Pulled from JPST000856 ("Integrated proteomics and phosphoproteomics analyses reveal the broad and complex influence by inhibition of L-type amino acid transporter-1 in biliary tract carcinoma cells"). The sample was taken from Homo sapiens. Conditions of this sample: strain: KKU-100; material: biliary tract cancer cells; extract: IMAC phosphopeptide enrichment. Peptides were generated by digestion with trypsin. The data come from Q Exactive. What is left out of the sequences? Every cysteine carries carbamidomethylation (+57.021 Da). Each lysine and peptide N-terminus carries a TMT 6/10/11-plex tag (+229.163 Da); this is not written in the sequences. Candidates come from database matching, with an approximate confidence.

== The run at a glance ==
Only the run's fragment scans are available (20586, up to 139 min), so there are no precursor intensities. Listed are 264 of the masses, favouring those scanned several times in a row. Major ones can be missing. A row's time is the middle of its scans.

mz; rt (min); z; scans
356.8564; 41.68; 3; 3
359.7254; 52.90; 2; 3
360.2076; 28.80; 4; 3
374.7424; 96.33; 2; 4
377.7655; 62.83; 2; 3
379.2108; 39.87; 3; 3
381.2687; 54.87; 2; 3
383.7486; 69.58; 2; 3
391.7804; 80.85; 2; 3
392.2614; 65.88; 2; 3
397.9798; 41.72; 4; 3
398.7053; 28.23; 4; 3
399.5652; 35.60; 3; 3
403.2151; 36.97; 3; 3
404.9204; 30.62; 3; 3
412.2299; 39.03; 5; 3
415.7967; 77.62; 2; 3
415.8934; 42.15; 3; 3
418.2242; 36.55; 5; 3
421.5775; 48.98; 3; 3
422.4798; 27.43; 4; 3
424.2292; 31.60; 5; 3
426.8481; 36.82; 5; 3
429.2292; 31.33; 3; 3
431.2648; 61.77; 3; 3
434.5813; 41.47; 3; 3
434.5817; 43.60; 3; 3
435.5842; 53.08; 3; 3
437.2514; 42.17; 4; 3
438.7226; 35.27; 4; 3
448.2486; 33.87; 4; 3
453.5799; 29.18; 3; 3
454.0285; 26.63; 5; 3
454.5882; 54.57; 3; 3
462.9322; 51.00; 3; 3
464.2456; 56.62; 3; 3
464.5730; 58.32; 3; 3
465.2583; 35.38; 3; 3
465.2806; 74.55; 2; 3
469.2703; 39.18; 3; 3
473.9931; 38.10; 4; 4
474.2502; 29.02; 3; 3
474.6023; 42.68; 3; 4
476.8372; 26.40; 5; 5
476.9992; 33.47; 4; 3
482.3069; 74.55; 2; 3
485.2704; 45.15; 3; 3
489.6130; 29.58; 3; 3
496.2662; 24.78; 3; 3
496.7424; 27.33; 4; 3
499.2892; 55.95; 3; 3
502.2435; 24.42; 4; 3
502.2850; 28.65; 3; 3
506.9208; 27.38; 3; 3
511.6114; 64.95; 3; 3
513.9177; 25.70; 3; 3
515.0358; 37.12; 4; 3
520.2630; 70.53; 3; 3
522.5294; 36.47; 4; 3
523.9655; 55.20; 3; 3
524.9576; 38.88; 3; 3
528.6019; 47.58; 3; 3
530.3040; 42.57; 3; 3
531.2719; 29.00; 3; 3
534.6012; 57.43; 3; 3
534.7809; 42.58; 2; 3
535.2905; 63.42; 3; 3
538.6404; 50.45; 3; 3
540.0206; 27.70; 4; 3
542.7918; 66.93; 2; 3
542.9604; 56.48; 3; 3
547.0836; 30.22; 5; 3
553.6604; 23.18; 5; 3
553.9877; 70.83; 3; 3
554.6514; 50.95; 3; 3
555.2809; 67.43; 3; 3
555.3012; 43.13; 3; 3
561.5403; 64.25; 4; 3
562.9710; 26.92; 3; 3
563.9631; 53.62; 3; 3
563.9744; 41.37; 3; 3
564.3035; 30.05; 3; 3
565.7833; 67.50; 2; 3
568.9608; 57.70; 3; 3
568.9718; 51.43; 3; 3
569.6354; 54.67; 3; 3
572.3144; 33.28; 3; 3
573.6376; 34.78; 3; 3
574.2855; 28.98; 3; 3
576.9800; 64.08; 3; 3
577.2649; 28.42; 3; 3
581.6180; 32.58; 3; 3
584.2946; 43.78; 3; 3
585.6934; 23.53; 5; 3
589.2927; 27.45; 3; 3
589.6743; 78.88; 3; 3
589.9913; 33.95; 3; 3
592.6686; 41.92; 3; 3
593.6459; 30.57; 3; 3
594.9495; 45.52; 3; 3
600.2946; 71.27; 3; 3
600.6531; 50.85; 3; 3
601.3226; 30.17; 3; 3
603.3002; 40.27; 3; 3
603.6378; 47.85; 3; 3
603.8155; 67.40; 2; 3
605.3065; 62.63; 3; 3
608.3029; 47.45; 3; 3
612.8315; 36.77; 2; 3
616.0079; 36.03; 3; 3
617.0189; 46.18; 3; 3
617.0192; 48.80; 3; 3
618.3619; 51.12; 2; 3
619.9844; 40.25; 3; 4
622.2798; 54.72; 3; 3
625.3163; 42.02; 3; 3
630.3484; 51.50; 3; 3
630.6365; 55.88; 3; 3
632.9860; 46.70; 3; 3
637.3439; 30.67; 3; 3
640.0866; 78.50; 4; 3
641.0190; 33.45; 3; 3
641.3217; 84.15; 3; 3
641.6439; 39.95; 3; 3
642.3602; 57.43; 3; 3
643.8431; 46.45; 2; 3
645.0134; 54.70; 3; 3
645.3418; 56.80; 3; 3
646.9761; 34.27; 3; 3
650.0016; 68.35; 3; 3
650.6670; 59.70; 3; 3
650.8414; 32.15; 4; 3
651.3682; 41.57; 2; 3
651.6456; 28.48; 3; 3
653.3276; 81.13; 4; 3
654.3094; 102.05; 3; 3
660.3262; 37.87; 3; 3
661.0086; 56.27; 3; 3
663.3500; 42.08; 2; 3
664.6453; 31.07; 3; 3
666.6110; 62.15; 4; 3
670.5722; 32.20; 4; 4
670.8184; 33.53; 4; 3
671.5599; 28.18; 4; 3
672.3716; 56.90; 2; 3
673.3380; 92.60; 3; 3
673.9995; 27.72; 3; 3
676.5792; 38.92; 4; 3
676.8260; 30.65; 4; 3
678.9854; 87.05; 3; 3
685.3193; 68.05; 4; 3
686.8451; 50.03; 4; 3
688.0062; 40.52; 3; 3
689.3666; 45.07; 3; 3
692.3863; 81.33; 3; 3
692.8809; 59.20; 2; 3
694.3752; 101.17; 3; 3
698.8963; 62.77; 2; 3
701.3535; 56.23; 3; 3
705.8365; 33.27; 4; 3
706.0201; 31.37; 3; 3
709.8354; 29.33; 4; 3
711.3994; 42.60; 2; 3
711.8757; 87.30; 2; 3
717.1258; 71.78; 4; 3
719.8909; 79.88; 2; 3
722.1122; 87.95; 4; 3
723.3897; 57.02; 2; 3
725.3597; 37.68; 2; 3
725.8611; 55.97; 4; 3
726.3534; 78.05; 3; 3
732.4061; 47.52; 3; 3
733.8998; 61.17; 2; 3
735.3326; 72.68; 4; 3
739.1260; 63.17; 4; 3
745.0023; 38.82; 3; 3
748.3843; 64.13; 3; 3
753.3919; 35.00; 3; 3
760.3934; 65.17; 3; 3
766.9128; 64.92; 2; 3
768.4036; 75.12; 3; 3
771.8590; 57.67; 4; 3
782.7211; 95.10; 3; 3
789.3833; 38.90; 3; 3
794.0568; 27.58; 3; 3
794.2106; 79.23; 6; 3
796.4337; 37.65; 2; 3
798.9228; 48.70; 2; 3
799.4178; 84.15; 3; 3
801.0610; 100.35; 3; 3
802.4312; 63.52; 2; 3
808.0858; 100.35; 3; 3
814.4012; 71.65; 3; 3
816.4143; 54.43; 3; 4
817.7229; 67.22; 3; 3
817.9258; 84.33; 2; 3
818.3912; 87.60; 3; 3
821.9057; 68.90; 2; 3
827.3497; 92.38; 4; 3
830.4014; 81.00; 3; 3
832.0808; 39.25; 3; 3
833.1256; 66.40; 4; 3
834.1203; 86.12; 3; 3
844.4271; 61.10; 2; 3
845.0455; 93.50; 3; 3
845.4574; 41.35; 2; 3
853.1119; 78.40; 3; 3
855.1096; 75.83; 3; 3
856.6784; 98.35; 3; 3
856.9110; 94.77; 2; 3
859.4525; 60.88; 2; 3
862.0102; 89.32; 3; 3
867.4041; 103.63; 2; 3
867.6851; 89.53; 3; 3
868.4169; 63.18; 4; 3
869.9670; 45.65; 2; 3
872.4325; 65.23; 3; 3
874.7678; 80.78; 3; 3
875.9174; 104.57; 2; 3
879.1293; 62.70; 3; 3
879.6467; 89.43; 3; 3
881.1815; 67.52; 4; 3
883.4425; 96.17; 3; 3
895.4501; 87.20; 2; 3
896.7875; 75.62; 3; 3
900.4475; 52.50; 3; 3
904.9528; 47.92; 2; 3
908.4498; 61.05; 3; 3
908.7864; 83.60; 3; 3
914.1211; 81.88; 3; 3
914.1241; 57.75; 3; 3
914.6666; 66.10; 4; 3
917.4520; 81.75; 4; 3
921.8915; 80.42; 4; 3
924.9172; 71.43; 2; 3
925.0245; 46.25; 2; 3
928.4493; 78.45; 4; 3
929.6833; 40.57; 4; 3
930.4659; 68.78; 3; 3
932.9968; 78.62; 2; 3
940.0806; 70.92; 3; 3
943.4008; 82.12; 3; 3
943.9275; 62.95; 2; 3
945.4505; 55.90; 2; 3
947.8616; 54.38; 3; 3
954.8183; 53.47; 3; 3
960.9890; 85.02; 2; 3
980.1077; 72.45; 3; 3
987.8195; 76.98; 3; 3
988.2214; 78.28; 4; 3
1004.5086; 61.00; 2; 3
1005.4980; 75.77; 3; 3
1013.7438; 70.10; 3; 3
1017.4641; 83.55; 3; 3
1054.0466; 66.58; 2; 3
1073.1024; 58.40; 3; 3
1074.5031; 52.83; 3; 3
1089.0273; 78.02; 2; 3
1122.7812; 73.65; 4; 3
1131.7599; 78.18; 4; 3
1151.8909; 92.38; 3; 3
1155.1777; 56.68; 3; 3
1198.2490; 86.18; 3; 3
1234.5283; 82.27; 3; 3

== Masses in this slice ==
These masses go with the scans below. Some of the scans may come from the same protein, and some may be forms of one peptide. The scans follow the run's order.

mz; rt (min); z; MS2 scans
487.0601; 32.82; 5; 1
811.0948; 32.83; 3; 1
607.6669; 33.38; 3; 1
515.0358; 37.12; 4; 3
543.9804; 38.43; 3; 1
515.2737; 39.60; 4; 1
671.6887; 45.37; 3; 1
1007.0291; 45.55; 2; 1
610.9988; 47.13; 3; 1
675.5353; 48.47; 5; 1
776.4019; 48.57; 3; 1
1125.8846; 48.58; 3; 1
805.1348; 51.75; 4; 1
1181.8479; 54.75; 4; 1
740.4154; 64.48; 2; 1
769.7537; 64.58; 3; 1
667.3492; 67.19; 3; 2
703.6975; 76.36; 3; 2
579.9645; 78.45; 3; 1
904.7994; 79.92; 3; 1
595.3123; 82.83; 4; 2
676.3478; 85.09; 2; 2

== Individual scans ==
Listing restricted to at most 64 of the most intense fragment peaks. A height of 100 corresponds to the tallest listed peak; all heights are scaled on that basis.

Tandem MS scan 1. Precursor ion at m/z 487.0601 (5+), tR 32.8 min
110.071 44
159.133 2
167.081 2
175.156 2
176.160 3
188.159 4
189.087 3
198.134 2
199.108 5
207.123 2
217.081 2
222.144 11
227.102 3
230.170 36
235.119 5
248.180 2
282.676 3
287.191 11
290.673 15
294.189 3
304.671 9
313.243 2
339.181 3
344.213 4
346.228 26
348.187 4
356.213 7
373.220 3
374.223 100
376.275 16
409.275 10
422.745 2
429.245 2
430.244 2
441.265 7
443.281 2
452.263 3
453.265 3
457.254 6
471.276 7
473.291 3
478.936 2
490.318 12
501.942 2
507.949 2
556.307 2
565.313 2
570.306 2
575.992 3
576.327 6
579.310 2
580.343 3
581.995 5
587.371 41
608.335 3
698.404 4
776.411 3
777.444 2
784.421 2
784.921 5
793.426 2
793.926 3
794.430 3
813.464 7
Peak identities: 376.275 -> y1 | 490.318 -> y2 | 587.371 -> y3 | 294.189 -> y3^2+ | 813.464 -> y5 | 287.191 -> b1 | 374.223 -> b2 | 471.276 -> b3 | 608.335 -> b4 | 304.671 -> b4^2+ | 348.187 -> b5^2+ | 473.291 -> y2-NH3 | 698.404 -> y4-H2O | 356.213 -> b2-H2O | 453.265 -> b3-H2O | 339.181 -> b5-H2O^2+ | 346.228 -> a2 | 443.281 -> a3 | 580.343 -> a4 | 189.087 -> int(SE-CO) | 199.108 -> int(PE-CO) | 207.123 -> int(PH-CO) | 217.081 -> int(SE) | 227.102 -> int(PE) | 235.119 -> int(PH) | 110.071 -> imm. H | 230.170 -> tag ion
Top hit: GSPHSEGGKRS[Phospho]PEPNK (0.75); alternatively GSPHS[Phospho]EGGKRSPEPNK (0.20)
Protein: Nuclear receptor corepressor 2 (NCOR2, Q9Y618)

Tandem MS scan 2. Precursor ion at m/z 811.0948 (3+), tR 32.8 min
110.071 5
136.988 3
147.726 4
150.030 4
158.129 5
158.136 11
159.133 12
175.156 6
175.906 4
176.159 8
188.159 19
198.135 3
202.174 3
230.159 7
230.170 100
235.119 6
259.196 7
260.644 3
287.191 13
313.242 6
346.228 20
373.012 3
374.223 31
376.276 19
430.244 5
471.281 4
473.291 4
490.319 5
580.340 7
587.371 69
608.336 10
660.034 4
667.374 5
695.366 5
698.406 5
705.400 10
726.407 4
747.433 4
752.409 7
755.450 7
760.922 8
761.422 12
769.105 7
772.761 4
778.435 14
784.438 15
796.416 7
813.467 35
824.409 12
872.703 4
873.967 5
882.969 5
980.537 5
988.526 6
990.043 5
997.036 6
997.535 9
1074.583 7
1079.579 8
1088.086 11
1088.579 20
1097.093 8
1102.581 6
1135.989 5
Peak identities: 376.276 -> y1 | 490.319 -> y2 | 587.371 -> y3 | 813.467 -> y5 | 287.191 -> b1 | 374.223 -> b2 | 471.281 -> b3 | 608.336 -> b4 | 695.366 -> b5 | 824.409 -> b6 | 726.407 -> b10^2+ | 473.291 -> y2-NH3 | 698.406 -> y4-H2O | 755.450 -> y10-H3PO4^2+ | 980.537 -> y14-H3PO4^2+ | 760.922 -> b11-H3PO4^2+ | 873.967 -> b13-H3PO4^2+ | 259.196 -> a1 | 346.228 -> a2 | 580.340 -> a4 | 667.374 -> a5 | 796.416 -> a6 | 778.435 -> parent-H3PO4^3+ | 235.119 -> int(PH) | 110.071 -> imm. H | 230.170 -> tag ion | 761.422 -> b11-H3PO4^2+ isotope
Top hit: GSPHSEGGKRS[Phospho]PEPNK (0.99)
Protein: Nuclear receptor corepressor 2 (NCOR2, Q9Y618)

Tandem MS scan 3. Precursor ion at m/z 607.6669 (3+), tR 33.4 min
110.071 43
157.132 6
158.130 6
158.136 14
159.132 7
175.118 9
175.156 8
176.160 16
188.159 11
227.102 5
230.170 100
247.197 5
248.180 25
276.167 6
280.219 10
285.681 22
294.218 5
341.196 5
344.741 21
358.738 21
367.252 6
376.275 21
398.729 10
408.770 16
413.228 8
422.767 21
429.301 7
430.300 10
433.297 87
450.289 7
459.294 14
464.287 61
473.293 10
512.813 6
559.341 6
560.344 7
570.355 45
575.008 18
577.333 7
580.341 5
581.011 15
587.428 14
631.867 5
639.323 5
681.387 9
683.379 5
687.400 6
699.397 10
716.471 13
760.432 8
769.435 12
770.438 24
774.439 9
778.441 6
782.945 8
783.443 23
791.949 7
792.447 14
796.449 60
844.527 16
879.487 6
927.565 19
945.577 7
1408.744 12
Peak identities: 376.275 -> y1 | 433.297 -> y2 | 570.355 -> y3 | 285.681 -> y3^2+ | 699.397 -> y4 | 796.449 -> y5 | 398.729 -> y5^2+ | 587.428 -> b1 | 294.218 -> b1^2+ | 716.471 -> b2 | 358.738 -> b2^2+ | 844.527 -> b3 | 422.767 -> b3^2+ | 681.387 -> y4-H2O | 341.196 -> y4-H2O^2+ | 778.441 -> y5-H2O | 879.487 -> y6-H3PO4 | 927.565 -> b4-H3PO4 | 464.287 -> b4-H3PO4^2+ | 512.813 -> b5-H3PO4^2+ | 577.333 -> b6-H3PO4^2+ | 575.008 -> parent-H3PO4^3+ | 227.102 -> int(PE) | 110.071 -> imm. H | 230.170 -> tag ion
Top hit: KEQT[Phospho]PEHGK (0.99)
Protein: Ribosomal L1 domain-containing protein 1 (RSL1D1, O76021)

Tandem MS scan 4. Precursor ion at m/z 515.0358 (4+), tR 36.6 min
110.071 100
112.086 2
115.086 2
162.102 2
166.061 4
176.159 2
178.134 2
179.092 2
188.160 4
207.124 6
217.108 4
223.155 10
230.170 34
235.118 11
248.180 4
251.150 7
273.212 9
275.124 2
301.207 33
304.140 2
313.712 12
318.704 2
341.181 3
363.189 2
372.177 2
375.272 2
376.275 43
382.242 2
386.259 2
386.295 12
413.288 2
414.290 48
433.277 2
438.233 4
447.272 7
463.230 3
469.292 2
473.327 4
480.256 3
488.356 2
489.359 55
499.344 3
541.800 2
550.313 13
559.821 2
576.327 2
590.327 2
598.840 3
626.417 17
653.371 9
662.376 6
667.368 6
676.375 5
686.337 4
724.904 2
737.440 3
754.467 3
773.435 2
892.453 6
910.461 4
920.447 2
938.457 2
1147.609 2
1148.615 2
Peak identities: 376.275 -> y1 | 489.359 -> y2 | 626.417 -> y3 | 313.712 -> y3^2+ | 382.242 -> y4^2+ | 301.207 -> b1 | 414.290 -> b2 | 737.440 -> b5 | 447.272 -> b6^2+ | 676.375 -> y9-H3PO4^2+ | 724.904 -> y10-H3PO4^2+ | 773.435 -> y11-H3PO4^2+ | 550.313 -> b8-H3PO4^2+ | 598.840 -> b9-H3PO4^2+ | 667.368 -> b10-H3PO4^2+ | 273.212 -> a1 | 386.295 -> a2 | 207.124 -> int(PH-CO) | 223.155 -> int(HL-CO) | 235.118 -> int(PH) | 251.150 -> int(HL) | 275.124 -> int(HH) | 372.177 -> int(PHH) | 480.256 -> int(PPER) | 110.071 -> imm. H | 112.086 -> imm. R-NH3 | 230.170 -> tag ion
Top hit: AIPPERHS[Phospho]PHHLK (0.99)
Protein: Nuclear receptor corepressor 2 (NCOR2, Q9Y618)

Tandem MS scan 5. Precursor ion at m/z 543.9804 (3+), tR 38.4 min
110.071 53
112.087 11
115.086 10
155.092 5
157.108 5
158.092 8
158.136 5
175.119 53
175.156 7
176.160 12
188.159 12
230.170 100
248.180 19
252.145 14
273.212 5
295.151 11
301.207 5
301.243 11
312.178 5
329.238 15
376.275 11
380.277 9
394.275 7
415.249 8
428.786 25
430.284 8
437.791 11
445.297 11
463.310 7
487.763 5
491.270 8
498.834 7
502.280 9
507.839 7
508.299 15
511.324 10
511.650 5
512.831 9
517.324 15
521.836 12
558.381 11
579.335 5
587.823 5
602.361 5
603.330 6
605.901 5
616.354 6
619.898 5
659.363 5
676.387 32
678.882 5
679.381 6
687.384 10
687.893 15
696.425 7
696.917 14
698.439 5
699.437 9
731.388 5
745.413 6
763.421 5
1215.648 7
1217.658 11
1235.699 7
Peak identities: 175.119 -> y1 | 312.178 -> y2 | 508.299 -> y4 | 579.335 -> y5 | 676.387 -> y6 | 329.238 -> b1 | 430.284 -> b2 | 394.275 -> b3^2+ | 157.108 -> y1-H2O | 158.092 -> y1-NH3 | 295.151 -> y2-NH3 | 491.270 -> y4-NH3 | 659.363 -> y6-NH3 | 745.413 -> y7-H3PO4 | 602.361 -> y9-H3PO4^2+ | 428.786 -> b4-H3PO4^2+ | 512.831 -> b6-H3PO4^2+ | 301.243 -> a1 | 511.324 -> parent-H3PO4^3+ | 502.280 -> int(PAPVH) | 110.071 -> imm. H | 112.087 -> imm. R-NH3 | 230.170 -> tag ion
Top hit: VTKS[Phospho]PAPVHR (0.99)
Protein: Eukaryotic translation initiation factor 4E transporter (EIF4ENIF1, Q9NRA8)

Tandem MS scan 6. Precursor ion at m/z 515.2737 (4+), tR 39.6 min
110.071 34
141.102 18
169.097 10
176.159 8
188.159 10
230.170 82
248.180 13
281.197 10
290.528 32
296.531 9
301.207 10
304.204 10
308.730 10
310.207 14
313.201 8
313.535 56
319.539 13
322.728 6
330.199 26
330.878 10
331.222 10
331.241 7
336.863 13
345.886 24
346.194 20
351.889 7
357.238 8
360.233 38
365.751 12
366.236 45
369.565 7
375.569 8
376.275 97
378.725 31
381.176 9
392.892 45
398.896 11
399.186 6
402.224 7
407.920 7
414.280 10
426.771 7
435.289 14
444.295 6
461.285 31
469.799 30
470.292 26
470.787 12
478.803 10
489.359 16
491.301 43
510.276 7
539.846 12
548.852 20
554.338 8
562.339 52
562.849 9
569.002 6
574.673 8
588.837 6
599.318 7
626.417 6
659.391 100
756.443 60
Peak identities: 376.275 -> y1 | 491.301 -> y2 | 562.339 -> y3 | 659.391 -> y4 | 330.199 -> y4^2+ | 756.443 -> y5 | 378.725 -> y5^2+ | 322.728 -> b2^2+ | 357.238 -> b3-H3PO4^2+ | 435.289 -> b4-H3PO4^2+ | 381.176 -> int(PPAD) | 230.170 -> tag ion
Top hit: GKS[Phospho]RS[Phospho]PAPPADK (0.99)
Protein: Nuclear receptor corepressor 2 (NCOR2, Q9Y618)

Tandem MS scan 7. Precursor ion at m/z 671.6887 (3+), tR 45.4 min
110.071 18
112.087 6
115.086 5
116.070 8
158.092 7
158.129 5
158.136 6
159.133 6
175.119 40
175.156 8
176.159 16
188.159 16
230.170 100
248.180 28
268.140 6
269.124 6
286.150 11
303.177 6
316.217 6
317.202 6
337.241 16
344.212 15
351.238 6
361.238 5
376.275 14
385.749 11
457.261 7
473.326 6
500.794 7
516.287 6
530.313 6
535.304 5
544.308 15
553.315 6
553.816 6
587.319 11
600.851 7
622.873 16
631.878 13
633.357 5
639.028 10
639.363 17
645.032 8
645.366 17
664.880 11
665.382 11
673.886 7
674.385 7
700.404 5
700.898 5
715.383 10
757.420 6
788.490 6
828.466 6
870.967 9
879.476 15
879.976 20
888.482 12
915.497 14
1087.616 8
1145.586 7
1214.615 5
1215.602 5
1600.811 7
Peak identities: 175.119 -> y1 | 303.177 -> y2 | 516.287 -> y4 | 587.319 -> y5 | 715.383 -> y6 | 828.466 -> y7 | 915.497 -> y8 | 1145.586 -> y10 | 344.212 -> b1 | 351.238 -> b2^2+ | 158.092 -> y1-NH3 | 286.150 -> y2-NH3 | 1214.615 -> y11-H3PO4 | 385.749 -> b3-H3PO4^2+ | 500.794 -> b5-H3PO4^2+ | 1087.616 -> b6-H3PO4 | 544.308 -> b6-H3PO4^2+ | 600.851 -> b7-H3PO4^2+ | 664.880 -> b8-H3PO4^2+ | 700.404 -> b9-H3PO4^2+ | 757.420 -> b10-H3PO4^2+ | 316.217 -> a1 | 639.028 -> parent-H3PO4^3+ | 112.087 -> imm. R-NH3 | 230.170 -> tag ion | 639.363 -> parent-H3PO4^3+ isotope | 665.382 -> b8-H3PO4^2+ isotope
Top hit: NKS[Phospho]TESLQANVQR (0.98)
Protein: Large ribosomal subunit protein eL13 (RPL13, P26373)

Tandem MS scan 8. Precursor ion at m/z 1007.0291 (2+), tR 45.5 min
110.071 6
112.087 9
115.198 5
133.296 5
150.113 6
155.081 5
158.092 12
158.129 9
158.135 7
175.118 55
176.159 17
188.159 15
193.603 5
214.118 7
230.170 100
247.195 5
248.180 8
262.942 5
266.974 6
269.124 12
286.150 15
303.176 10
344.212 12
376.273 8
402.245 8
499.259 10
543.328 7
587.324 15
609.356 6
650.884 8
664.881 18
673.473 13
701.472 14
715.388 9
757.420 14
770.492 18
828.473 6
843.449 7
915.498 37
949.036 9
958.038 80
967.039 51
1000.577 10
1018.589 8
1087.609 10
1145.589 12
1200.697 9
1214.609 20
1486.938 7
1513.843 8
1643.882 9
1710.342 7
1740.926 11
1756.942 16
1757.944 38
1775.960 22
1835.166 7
Same neutral mass as scan 7, in a different charge state and at about the same time. The peaks in common include that scan's b1, y1, y2, y5, y6, y7, y8 and y10.
Peak identities: 175.118 -> y1 | 303.176 -> y2 | 402.245 -> y3 | 587.324 -> y5 | 715.388 -> y6 | 828.473 -> y7 | 915.498 -> y8 | 1145.589 -> y10 | 344.212 -> b1 | 701.472 -> b2 | 158.092 -> y1-NH3 | 286.150 -> y2-NH3 | 499.259 -> y4-NH3 | 1214.609 -> y11-H3PO4 | 770.492 -> b3-H3PO4 | 1000.577 -> b5-H3PO4 | 1087.609 -> b6-H3PO4 | 1200.697 -> b7-H3PO4 | 664.881 -> b8-H3PO4^2+ | 1513.843 -> b10-H3PO4 | 757.420 -> b10-H3PO4^2+ | 673.473 -> a2 | 958.038 -> parent-H3PO4^2+ | 214.118 -> int(NV) | 112.087 -> imm. R-NH3 | 230.170 -> tag ion
Top hit: NKS[Phospho]TESLQANVQR (0.98)
Protein: Large ribosomal subunit protein eL13 (RPL13, P26373)

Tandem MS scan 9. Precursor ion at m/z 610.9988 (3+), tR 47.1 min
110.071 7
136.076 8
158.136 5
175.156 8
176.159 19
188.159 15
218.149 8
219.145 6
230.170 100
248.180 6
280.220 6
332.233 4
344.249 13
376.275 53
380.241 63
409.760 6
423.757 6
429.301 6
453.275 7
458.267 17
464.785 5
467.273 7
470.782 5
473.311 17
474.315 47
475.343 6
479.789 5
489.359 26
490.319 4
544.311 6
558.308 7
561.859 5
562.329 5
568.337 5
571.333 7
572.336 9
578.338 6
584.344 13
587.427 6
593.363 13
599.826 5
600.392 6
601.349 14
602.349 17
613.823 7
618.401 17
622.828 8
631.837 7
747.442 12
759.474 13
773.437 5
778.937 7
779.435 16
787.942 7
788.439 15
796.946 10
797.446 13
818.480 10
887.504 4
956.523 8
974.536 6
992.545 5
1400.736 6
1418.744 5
Peak identities: 376.275 -> y1 | 489.359 -> y2 | 618.401 -> y3 | 747.442 -> y4 | 818.480 -> y5 | 587.427 -> b1 | 759.474 -> b3 | 380.241 -> b3^2+ | 423.757 -> b4^2+ | 600.392 -> y3-H2O | 887.504 -> y6-H3PO4 | 974.536 -> y7-H3PO4 | 458.267 -> b5-H3PO4^2+ | 558.308 -> b7-H3PO4^2+ | 622.828 -> b8-H3PO4^2+ | 578.338 -> parent-H3PO4^3+ | 230.170 -> tag ion
Top hit: KGDSS[Phospho]AEELK (0.98)
Protein: Large ribosomal subunit protein eL13 (RPL13, P26373)

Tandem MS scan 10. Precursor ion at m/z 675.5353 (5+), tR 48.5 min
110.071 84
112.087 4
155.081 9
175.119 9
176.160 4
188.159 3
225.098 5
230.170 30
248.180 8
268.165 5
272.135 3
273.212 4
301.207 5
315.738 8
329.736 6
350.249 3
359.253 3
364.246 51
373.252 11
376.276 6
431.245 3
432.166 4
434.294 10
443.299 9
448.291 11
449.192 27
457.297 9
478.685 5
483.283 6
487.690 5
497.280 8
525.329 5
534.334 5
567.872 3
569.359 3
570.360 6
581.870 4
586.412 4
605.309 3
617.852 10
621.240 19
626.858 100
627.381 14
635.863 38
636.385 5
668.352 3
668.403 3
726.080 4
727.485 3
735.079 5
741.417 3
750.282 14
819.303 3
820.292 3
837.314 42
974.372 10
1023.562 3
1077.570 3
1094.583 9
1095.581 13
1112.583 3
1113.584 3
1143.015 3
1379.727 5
Peak identities: 175.119 -> y1 | 449.192 -> y3 | 225.098 -> y3^2+ | 621.240 -> y5 | 750.282 -> y6 | 837.314 -> y7 | 974.372 -> y8 | 487.690 -> y8^2+ | 301.207 -> b1 | 329.736 -> b2^2+ | 497.280 -> b5^2+ | 272.135 -> y2-NH3 | 432.166 -> y3-NH3 | 819.303 -> y7-H2O | 820.292 -> y7-NH3 | 478.685 -> y8-H2O^2+ | 727.485 -> b3-H3PO4 | 364.246 -> b3-H3PO4^2+ | 448.291 -> b5-H3PO4^2+ | 525.329 -> b7-H3PO4^2+ | 581.870 -> b8-H3PO4^2+ | 273.212 -> a1 | 155.081 -> int(PG) | 268.165 -> int(PGL) | 110.071 -> imm. H | 112.087 -> imm. R-NH3 | 230.170 -> tag ion
Top hit: AKS[Phospho]PAPGLASGDRPPSVSSVHSEGDCNR (0.85); alternatively other (0.15)
Protein: Nuclear receptor corepressor 2 (NCOR2, Q9Y618)

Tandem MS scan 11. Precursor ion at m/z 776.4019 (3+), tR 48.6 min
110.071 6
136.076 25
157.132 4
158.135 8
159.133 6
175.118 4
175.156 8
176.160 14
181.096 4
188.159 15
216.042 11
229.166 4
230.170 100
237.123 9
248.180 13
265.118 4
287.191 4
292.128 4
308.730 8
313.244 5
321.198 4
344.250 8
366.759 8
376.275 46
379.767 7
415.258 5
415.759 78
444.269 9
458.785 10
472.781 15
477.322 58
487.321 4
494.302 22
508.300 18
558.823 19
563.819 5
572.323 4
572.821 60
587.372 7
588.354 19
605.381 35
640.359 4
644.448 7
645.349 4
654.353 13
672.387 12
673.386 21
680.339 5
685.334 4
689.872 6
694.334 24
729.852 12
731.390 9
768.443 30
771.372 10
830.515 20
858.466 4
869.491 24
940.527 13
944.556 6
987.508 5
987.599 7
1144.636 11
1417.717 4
Peak identities: 376.275 -> y1 | 477.322 -> y2 | 605.381 -> y3 | 768.443 -> y4 | 869.491 -> y5 | 940.527 -> y6 | 287.191 -> b1 | 644.448 -> b2 | 830.515 -> b4 | 415.759 -> b4^2+ | 444.269 -> b5^2+ | 944.556 -> b6 | 472.781 -> b6^2+ | 508.300 -> b7^2+ | 1144.636 -> b8 | 572.821 -> b8^2+ | 694.334 -> b9^2+ | 729.852 -> b10^2+ | 587.372 -> y3-H2O | 588.354 -> y3-NH3 | 563.819 -> b8-H2O^2+ | 685.334 -> b9-H2O^2+ | 771.372 -> b11-H2O^2+ | 237.123 -> int(TY-CO) | 265.118 -> int(TY) | 292.128 -> int(YQ) | 136.076 -> imm. Y | 216.042 -> imm. Y(ph) | 230.170 -> tag ion
Top hit: GKADGGAEY[Phospho]ATYQTK (0.99)
Protein: Isoform B of Membrane cofactor protein (CD46, P15529-2) (or a close relative)

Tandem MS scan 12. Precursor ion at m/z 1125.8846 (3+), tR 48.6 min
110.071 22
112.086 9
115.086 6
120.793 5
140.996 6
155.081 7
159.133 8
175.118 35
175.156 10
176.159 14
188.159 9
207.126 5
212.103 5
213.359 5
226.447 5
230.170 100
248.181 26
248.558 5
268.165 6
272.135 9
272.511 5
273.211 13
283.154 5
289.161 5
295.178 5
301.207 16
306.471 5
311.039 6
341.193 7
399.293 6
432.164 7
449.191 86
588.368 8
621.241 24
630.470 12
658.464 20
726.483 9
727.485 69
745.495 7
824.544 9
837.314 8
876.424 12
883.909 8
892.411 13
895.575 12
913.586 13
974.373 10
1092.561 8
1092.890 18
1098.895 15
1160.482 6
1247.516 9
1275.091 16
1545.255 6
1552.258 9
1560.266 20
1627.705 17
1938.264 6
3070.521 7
Peak identities: 175.118 -> y1 | 289.161 -> y2 | 449.191 -> y3 | 621.241 -> y5 | 837.314 -> y7 | 974.373 -> y8 | 1160.482 -> y10 | 1247.516 -> y11 | 1627.705 -> y15 | 892.411 -> y16^2+ | 301.207 -> b1 | 658.464 -> b2 | 745.495 -> b3 | 913.586 -> b5 | 272.135 -> y2-NH3 | 432.164 -> y3-NH3 | 727.485 -> b3-H2O | 824.544 -> b4-H2O | 895.575 -> b5-H2O | 273.211 -> a1 | 630.470 -> a2 | 1092.561 -> parent-H3PO4^3+ | 155.081 -> int(PG) | 268.165 -> int(PGL) | 110.071 -> imm. H | 112.086 -> imm. R-NH3 | 230.170 -> tag ion | 1092.890 -> parent-H3PO4^3+ isotope
Top hit: AKSPAPGLAS[Phospho]GDRPPSVSSVHSEGDCNR isolated at M+2 (0.55); alternatively AKS[Phospho]PAPGLASGDRPPSVSSVHSEGDCNR isolated at M+2 (0.45)
Protein: Nuclear receptor corepressor 2 (NCOR2, Q9Y618)

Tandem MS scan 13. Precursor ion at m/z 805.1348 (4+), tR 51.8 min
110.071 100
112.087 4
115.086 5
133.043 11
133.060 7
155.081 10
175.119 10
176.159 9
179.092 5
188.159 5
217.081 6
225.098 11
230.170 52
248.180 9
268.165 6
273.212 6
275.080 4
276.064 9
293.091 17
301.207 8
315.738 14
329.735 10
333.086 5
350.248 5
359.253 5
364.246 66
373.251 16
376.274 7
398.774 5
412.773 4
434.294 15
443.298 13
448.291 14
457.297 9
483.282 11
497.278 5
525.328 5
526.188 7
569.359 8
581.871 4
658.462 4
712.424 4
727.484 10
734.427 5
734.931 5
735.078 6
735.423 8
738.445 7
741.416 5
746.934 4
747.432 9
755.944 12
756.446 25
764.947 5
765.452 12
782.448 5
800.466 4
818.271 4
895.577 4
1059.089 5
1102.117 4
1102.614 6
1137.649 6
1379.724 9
Relative to scan 10, this peptide measures about 156.13 Da lighter. Recurring here: that scan's b1, b2^2+ and b5^2+.
Peak identities: 133.060 -> y1 | 293.091 -> y2 | 818.271 -> y7 | 301.207 -> b1 | 658.462 -> b2 | 329.735 -> b2^2+ | 497.278 -> b5^2+ | 275.080 -> y2-H2O | 276.064 -> y2-NH3 | 727.484 -> b3-H3PO4 | 364.246 -> b3-H3PO4^2+ | 412.773 -> b4-H3PO4^2+ | 895.577 -> b5-H3PO4 | 448.291 -> b5-H3PO4^2+ | 525.328 -> b7-H3PO4^2+ | 581.871 -> b8-H3PO4^2+ | 746.934 -> b12-H3PO4^2+ | 1102.117 -> b19-H3PO4^2+ | 273.212 -> a1 | 155.081 -> int(PG) | 217.081 -> int(SE) | 225.098 -> int(HS) | 268.165 -> int(PGL) | 333.086 -> int(GDC) | 110.071 -> imm. H | 112.087 -> imm. R-NH3 | 133.043 -> imm. C(cam) | 230.170 -> tag ion | 1102.614 -> b19-H3PO4^2+ isotope
Top hit: AKS[Phospho]PAPGLASGDRPPSVSSVHSEGDCN (0.90)
Protein: Nuclear receptor corepressor 2 (NCOR2, Q9Y618)

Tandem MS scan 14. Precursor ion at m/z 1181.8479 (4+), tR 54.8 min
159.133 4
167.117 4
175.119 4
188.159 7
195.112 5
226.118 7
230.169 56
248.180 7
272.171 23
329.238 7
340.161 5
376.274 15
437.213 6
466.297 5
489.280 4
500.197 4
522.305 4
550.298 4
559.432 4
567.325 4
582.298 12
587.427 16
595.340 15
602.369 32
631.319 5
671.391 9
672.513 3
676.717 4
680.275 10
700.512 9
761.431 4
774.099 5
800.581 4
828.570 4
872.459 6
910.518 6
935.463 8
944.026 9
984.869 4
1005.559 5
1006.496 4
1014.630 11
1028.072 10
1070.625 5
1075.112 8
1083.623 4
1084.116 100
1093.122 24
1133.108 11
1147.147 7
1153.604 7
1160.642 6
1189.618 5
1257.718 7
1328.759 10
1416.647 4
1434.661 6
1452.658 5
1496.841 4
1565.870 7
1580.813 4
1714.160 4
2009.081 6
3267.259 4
Peak identities: 175.119 -> y1 | 272.171 -> y2 | 680.275 -> y6 | 329.238 -> b1 | 466.297 -> b2 | 595.340 -> b3 | 1189.618 -> b8 | 944.026 -> b13^2+ | 1028.072 -> b15^2+ | 1160.642 -> b18^2+ | 774.099 -> b18^3+ | 582.298 -> y6-H3PO4 | 935.463 -> y9-H3PO4 | 1006.496 -> y10-H3PO4 | 1434.661 -> y14-H3PO4 | 340.161 -> int(PQN) | 437.213 -> int(PPQN) | 500.197 -> int(PESDA) | 550.298 -> int(PPQNL) | 631.319 -> int(PPPPQN) | 230.169 -> tag ion
Top hit: VHEPPREDAAPTKPAPPAPPPPQNLQPESDAPQQPGSS[Phospho]PR isolated at M+1 (0.75); alternatively VHEPPREDAAPTKPAPPAPPPPQNLQPESDAPQQPGS[Phospho]SPR isolated at M+1 (0.10); alternatively other (0.15)
Protein: Nuclear receptor corepressor 2 (NCOR2, Q9Y618)

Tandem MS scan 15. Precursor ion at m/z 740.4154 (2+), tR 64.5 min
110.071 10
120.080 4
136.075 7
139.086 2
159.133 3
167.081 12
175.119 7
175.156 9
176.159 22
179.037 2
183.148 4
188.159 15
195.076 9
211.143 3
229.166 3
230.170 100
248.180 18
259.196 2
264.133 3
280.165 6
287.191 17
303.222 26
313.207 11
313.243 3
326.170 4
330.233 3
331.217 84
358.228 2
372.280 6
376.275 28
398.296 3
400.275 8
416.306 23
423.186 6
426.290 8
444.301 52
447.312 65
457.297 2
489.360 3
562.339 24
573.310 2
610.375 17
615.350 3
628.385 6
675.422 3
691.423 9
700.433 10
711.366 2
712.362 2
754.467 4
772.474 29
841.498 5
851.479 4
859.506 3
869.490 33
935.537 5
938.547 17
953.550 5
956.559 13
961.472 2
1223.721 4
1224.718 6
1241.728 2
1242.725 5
Peak identities: 376.275 -> y1 | 447.312 -> y2 | 562.339 -> y3 | 675.422 -> y4 | 772.474 -> y5 | 331.217 -> b1 | 444.301 -> b2 | 754.467 -> y5-H2O | 841.498 -> y6-H3PO4 | 938.547 -> y7-H3PO4 | 426.290 -> b2-H2O | 610.375 -> b4-H3PO4 | 935.537 -> b7-H3PO4 | 303.222 -> a1 | 416.306 -> a2 | 691.423 -> parent-H3PO4^2+ | 183.148 -> int(LP-CO) | 211.143 -> int(LP) | 326.170 -> int(PID) | 230.170 -> tag ion
Top hit: TLPS[Phospho]PIDAK (0.99)
Protein: DNA-binding protein RFX7 (RFX7, Q2KHR2)

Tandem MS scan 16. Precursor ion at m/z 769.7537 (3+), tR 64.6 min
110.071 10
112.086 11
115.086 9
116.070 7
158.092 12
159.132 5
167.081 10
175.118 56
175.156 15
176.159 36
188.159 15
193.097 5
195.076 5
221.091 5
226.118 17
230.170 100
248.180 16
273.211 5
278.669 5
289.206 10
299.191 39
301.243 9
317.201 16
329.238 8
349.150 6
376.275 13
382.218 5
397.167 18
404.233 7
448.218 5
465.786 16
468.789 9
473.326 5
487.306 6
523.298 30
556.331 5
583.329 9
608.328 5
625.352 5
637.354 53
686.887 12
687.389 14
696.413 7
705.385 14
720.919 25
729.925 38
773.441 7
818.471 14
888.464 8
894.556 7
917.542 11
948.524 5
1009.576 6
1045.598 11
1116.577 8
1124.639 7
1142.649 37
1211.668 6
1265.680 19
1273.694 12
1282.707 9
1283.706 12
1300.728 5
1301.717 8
Peak identities: 175.118 -> y1 | 556.331 -> y4 | 278.669 -> y4^2+ | 329.238 -> b1 | 465.786 -> b4^2+ | 1045.598 -> b5 | 523.298 -> b5^2+ | 1273.694 -> b7 | 637.354 -> b7^2+ | 686.887 -> b8^2+ | 158.092 -> y1-NH3 | 625.352 -> y5-H3PO4 | 468.789 -> y8-H3PO4^2+ | 301.243 -> a1 | 382.218 -> int(PQR) | 112.086 -> imm. R-NH3 | 230.170 -> tag ion | 687.389 -> b8^2+ isotope
Top hit: VKEDDLDVVLS[Phospho]PQRR (0.99)
Protein: Eukaryotic translation initiation factor 4E transporter (EIF4ENIF1, Q9NRA8)

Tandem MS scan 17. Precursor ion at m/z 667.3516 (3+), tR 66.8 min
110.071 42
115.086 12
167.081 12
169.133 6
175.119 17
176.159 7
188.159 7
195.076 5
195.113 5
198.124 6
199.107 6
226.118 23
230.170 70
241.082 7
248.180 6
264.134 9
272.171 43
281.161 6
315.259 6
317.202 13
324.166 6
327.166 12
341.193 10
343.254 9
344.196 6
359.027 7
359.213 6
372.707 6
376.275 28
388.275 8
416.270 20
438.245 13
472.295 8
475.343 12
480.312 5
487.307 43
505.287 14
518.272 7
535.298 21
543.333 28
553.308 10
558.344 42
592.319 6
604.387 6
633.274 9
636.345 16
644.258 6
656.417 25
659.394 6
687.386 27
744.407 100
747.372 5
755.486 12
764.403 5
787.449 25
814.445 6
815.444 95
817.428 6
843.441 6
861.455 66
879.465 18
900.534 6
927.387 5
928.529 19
Peak identities: 175.119 -> y1 | 272.171 -> y2 | 633.274 -> y5 | 317.202 -> b1 | 416.270 -> b2 | 487.307 -> b3 | 558.344 -> b4 | 687.386 -> b5 | 744.407 -> b6 | 815.444 -> b7 | 928.529 -> b8 | 341.193 -> y3-H3PO4 | 438.245 -> y4-H3PO4 | 535.298 -> y5-H3PO4 | 636.345 -> y6-H3PO4 | 764.403 -> y7-H3PO4 | 861.455 -> y8-H3PO4 | 388.275 -> a2 | 659.394 -> a5 | 787.449 -> a7 | 900.534 -> a8 | 195.113 -> int(PP) | 198.124 -> int(PQ-CO) | 199.107 -> int(TP) | 226.118 -> int(PQ) | 327.166 -> int(PQT) | 230.170 -> tag ion
Top hit: SVAAEGALLPQTPPS[Phospho]PR (0.99)
Protein: Ras-specific guanine nucleotide-releasing factor RalGPS2 (RALGPS2, Q86X27)

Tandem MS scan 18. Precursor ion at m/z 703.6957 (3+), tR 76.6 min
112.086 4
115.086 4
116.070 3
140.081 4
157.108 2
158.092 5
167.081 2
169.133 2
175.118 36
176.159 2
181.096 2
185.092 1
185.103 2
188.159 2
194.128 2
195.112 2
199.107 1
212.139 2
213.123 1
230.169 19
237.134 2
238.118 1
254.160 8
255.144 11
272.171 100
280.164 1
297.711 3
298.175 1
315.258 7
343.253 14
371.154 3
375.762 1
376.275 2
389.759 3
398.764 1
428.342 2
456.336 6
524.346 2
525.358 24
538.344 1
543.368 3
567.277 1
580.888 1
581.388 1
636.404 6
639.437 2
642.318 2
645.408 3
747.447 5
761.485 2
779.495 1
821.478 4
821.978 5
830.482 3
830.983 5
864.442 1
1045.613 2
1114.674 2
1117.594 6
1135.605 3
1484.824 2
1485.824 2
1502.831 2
Peak identities: 175.118 -> y1 | 272.171 -> y2 | 642.318 -> y6 | 343.253 -> b1 | 456.336 -> b2 | 157.108 -> y1-H2O | 158.092 -> y1-NH3 | 254.160 -> y2-H2O | 255.144 -> y2-NH3 | 1135.605 -> y11-H3PO4 | 525.358 -> b3-H3PO4 | 389.759 -> b5-H3PO4^2+ | 538.344 -> b8-H3PO4^2+ | 315.258 -> a1 | 428.342 -> a2 | 167.081 -> int(PS-H2O) | 181.096 -> int(PT-H2O) | 185.092 -> int(PS) | 199.107 -> int(PT) | 280.164 -> int(PSL-H2O) | 298.175 -> int(PSL) | 371.154 -> int(PTGD) | 112.086 -> imm. R-NH3 | 230.169 -> tag ion
Top hit: LLS[Phospho]PRPSLLT[Phospho]PTGDPR (0.60); alternatively LLSPRPS[Phospho]LLT[Phospho]PTGDPR (0.20); alternatively LLS[Phospho]PRPSLLTPT[Phospho]GDPR (0.10)
Protein: Nuclear receptor corepressor 2 (NCOR2, Q9Y618)

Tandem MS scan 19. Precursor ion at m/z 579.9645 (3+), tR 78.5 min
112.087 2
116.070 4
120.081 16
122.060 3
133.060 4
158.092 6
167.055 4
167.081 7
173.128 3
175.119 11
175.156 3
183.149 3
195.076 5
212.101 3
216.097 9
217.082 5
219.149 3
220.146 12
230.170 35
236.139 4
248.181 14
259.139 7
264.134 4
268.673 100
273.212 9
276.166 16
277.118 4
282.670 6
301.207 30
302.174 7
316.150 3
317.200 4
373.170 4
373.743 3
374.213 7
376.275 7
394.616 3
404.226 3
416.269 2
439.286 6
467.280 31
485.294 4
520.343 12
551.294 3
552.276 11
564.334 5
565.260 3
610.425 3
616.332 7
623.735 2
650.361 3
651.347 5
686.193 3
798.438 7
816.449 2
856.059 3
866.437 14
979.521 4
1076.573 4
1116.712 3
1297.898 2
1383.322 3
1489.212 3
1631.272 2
Peak identities: 175.119 -> y1 | 276.166 -> y2 | 404.226 -> y3 | 551.294 -> y4 | 650.361 -> y5 | 301.207 -> b1 | 565.260 -> b3 | 158.092 -> y1-NH3 | 259.139 -> y2-NH3 | 467.280 -> b3-H3PO4 | 564.334 -> b4-H3PO4 | 273.212 -> a1 | 112.087 -> imm. R-NH3 | 120.081 -> imm. F | 230.170 -> tag ion
Top hit: APS[Phospho]PPLSQVFQTR isolated at M+1 (0.75); alternatively APSPPLS[Phospho]QVFQTR isolated at M+1 (0.05); alternatively other (0.20)
Protein: Eukaryotic translation initiation factor 4E transporter (EIF4ENIF1, Q9NRA8), if the peptide is right

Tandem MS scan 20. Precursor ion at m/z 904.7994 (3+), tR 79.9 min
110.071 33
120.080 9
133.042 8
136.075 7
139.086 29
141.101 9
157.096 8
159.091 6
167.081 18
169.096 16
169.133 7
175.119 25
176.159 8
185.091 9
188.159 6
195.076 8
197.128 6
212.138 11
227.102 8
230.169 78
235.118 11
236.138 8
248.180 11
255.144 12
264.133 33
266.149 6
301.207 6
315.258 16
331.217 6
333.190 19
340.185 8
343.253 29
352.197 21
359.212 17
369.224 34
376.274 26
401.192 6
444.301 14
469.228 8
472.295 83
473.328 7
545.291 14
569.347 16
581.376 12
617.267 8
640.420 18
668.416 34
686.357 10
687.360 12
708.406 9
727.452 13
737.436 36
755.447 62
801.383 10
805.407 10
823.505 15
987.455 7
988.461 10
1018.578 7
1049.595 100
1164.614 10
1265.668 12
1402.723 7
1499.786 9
Peak identities: 175.119 -> y1 | 369.224 -> y3 | 581.376 -> y5 | 823.505 -> y7 | 1049.595 -> y9 | 1164.614 -> y10 | 1265.668 -> y11 | 1402.723 -> y12 | 1499.786 -> y13 | 343.253 -> b1 | 472.295 -> b2 | 569.347 -> b3 | 668.416 -> b4 | 755.447 -> b5 | 255.144 -> y2-NH3 | 352.197 -> y3-NH3 | 737.436 -> b5-H2O | 1018.578 -> b8-H3PO4 | 315.258 -> a1 | 444.301 -> a2 | 640.420 -> a4 | 727.452 -> a5 | 157.096 -> int(SP-CO) | 167.081 -> int(SP-H2O) | 169.133 -> int(PV-CO) | 185.091 -> int(SP) | 197.128 -> int(PV) | 227.102 -> int(EP) | 235.118 -> int(PH) | 340.185 -> int(PEL) | 469.228 -> int(PELE) | 110.071 -> imm. H | 230.169 -> tag ion
Top hit: LEPVSPPS[Phospho]PPHTDPELELVPPR (0.95)
Protein: Nuclear receptor corepressor 2 (NCOR2, Q9Y618)

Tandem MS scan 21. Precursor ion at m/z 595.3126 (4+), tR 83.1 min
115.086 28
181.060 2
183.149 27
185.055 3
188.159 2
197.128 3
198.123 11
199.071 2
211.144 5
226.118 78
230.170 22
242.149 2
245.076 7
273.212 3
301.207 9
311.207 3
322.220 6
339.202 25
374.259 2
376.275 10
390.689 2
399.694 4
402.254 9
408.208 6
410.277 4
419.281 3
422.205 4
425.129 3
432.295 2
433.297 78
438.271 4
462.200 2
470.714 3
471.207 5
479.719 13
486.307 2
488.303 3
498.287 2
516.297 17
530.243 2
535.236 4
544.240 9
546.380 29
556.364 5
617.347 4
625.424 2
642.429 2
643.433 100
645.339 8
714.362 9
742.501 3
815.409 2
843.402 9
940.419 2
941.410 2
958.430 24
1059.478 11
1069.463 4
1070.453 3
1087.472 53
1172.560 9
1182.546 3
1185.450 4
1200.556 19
Peak identities: 376.275 -> y1 | 433.297 -> y2 | 546.380 -> y3 | 643.433 -> y4 | 322.220 -> y4^2+ | 742.501 -> y5 | 301.207 -> b1 | 402.254 -> b2 | 516.297 -> b3 | 645.339 -> b4 | 1185.450 -> b8 | 625.424 -> y4-H2O | 498.287 -> b3-H2O | 714.362 -> b5-H3PO4 | 843.402 -> b6-H3PO4 | 958.430 -> b7-H3PO4 | 1087.472 -> b8-H3PO4 | 1200.556 -> b9-H3PO4 | 273.212 -> a1 | 374.259 -> a2 | 488.303 -> a3 | 617.347 -> a4 | 183.149 -> int(IP-CO) | 197.128 -> int(VP) | 198.123 -> int(PQ-CO) | 211.144 -> int(IP) | 226.118 -> int(PQ) | 242.149 -> int(QL) | 245.076 -> int(ED) | 339.202 -> int(IPQ) | 438.271 -> int(PQLV) | 230.170 -> tag ion
Top hit: ATNES[Phospho]EDEIPQLVPIGK (0.99)
Protein: Ribosomal L1 domain-containing protein 1 (RSL1D1, O76021)

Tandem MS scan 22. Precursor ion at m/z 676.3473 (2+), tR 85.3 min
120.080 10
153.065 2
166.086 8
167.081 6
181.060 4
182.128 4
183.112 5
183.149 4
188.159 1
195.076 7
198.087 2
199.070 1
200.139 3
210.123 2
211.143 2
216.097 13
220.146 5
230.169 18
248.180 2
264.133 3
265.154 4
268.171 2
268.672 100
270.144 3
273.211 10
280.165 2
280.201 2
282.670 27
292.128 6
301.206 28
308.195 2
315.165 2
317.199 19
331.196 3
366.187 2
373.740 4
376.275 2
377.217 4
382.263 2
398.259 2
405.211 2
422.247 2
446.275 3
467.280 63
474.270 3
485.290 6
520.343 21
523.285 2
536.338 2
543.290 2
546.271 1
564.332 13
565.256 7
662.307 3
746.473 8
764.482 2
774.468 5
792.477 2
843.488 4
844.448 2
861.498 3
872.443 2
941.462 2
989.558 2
Peak identities: 166.086 -> y1 | 265.154 -> y2 | 301.206 -> b1 | 398.259 -> b2 | 565.256 -> b3 | 662.307 -> b4 | 872.443 -> b6 | 467.280 -> b3-H3PO4 | 564.332 -> b4-H3PO4 | 774.468 -> b6-H3PO4 | 861.498 -> b7-H3PO4 | 941.462 -> b7-H2O | 989.558 -> b8-H3PO4 | 273.211 -> a1 | 844.448 -> a6 | 308.195 -> int(PPL) | 315.165 -> int(SQV) | 523.285 -> int(PPLSQ) | 120.080 -> imm. F | 230.169 -> tag ion
Top hit: APS[Phospho]PPLSQVF (0.99)
Protein: Eukaryotic translation initiation factor 4E transporter (EIF4ENIF1, Q9NRA8)

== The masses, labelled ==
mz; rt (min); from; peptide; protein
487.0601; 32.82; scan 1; GSPHSEGGKRS[Phospho]PEPNK (site uncertain); NCOR2
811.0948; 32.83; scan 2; GSPHSEGGKRS[Phospho]PEPNK; NCOR2
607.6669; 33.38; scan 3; KEQT[Phospho]PEHGK; RSL1D1
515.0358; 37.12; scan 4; AIPPERHS[Phospho]PHHLK; NCOR2
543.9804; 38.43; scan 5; VTKS[Phospho]PAPVHR; EIF4ENIF1
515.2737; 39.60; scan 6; GKS[Phospho]RS[Phospho]PAPPADK; NCOR2
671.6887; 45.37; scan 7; NKS[Phospho]TESLQANVQR; RPL13
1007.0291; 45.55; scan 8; NKS[Phospho]TESLQANVQR; RPL13
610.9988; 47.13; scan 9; KGDSS[Phospho]AEELK; RPL13
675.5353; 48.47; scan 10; AKS[Phospho]PAPGLASGDRPPSVSSVHSEGDCNR; NCOR2
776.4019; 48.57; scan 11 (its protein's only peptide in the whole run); GKADGGAEY[Phospho]ATYQTK; CD46 (or a close relative) (rests on one peptide)
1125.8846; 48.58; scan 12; AKSPAPGLAS[Phospho]GDRPPSVSSVHSEGDCNR isolated at M+2 (site uncertain); NCOR2
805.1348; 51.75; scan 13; AKS[Phospho]PAPGLASGDRPPSVSSVHSEGDCN; NCOR2
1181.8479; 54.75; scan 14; VHEPPREDAAPTKPAPPAPPPPQNLQPESDAPQQPGSS[Phospho]PR isolated at M+1 (site uncertain); NCOR2
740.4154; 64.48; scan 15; TLPS[Phospho]PIDAK; RFX7
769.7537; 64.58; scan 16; VKEDDLDVVLS[Phospho]PQRR; EIF4ENIF1
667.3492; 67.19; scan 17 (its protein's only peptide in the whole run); SVAAEGALLPQTPPS[Phospho]PR; RALGPS2 (rests on one peptide)
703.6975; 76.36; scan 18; LLS[Phospho]PRPSLLT[Phospho]PTGDPR (site uncertain); NCOR2
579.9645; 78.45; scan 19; APS[Phospho]PPLSQVFQTR isolated at M+1 (uncertain); EIF4ENIF1, if the peptide is right
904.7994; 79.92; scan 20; LEPVSPPS[Phospho]PPHTDPELELVPPR; NCOR2
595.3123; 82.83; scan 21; ATNES[Phospho]EDEIPQLVPIGK; RSL1D1
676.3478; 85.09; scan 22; APS[Phospho]PPLSQVF; EIF4ENIF1

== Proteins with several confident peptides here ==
- Scans 1, 2, 4, 6, 10, 12, 13, 14, 18 and 20: 8 peptides of Nuclear receptor corepressor 2 (NCOR2, Q9Y618). These scans cover residues 145-166, 937-952, 981-1032, 1334-1346, 2193-2208 and 2411-2438 of its 2514 residues.
- Scans 3 and 21: 2 peptides of Ribosomal L1 domain-containing protein 1 (RSL1D1, O76021). These scans cover residues 337-345 and 357-373 of its 490 residues.
- Scans 5, 16 and 22: 3 peptides of Eukaryotic translation initiation factor 4E transporter (EIF4ENIF1, Q9NRA8). These scans cover residues 105-119, 562-571 and 667-676 of its 985 residues. Scan 19 may belong here too.
- Scans 7, 8 and 9: 2 peptides of Large ribosomal subunit protein eL13 (RPL13, P26373). These scans cover residues 104-116 and 136-145 of its 211 residues.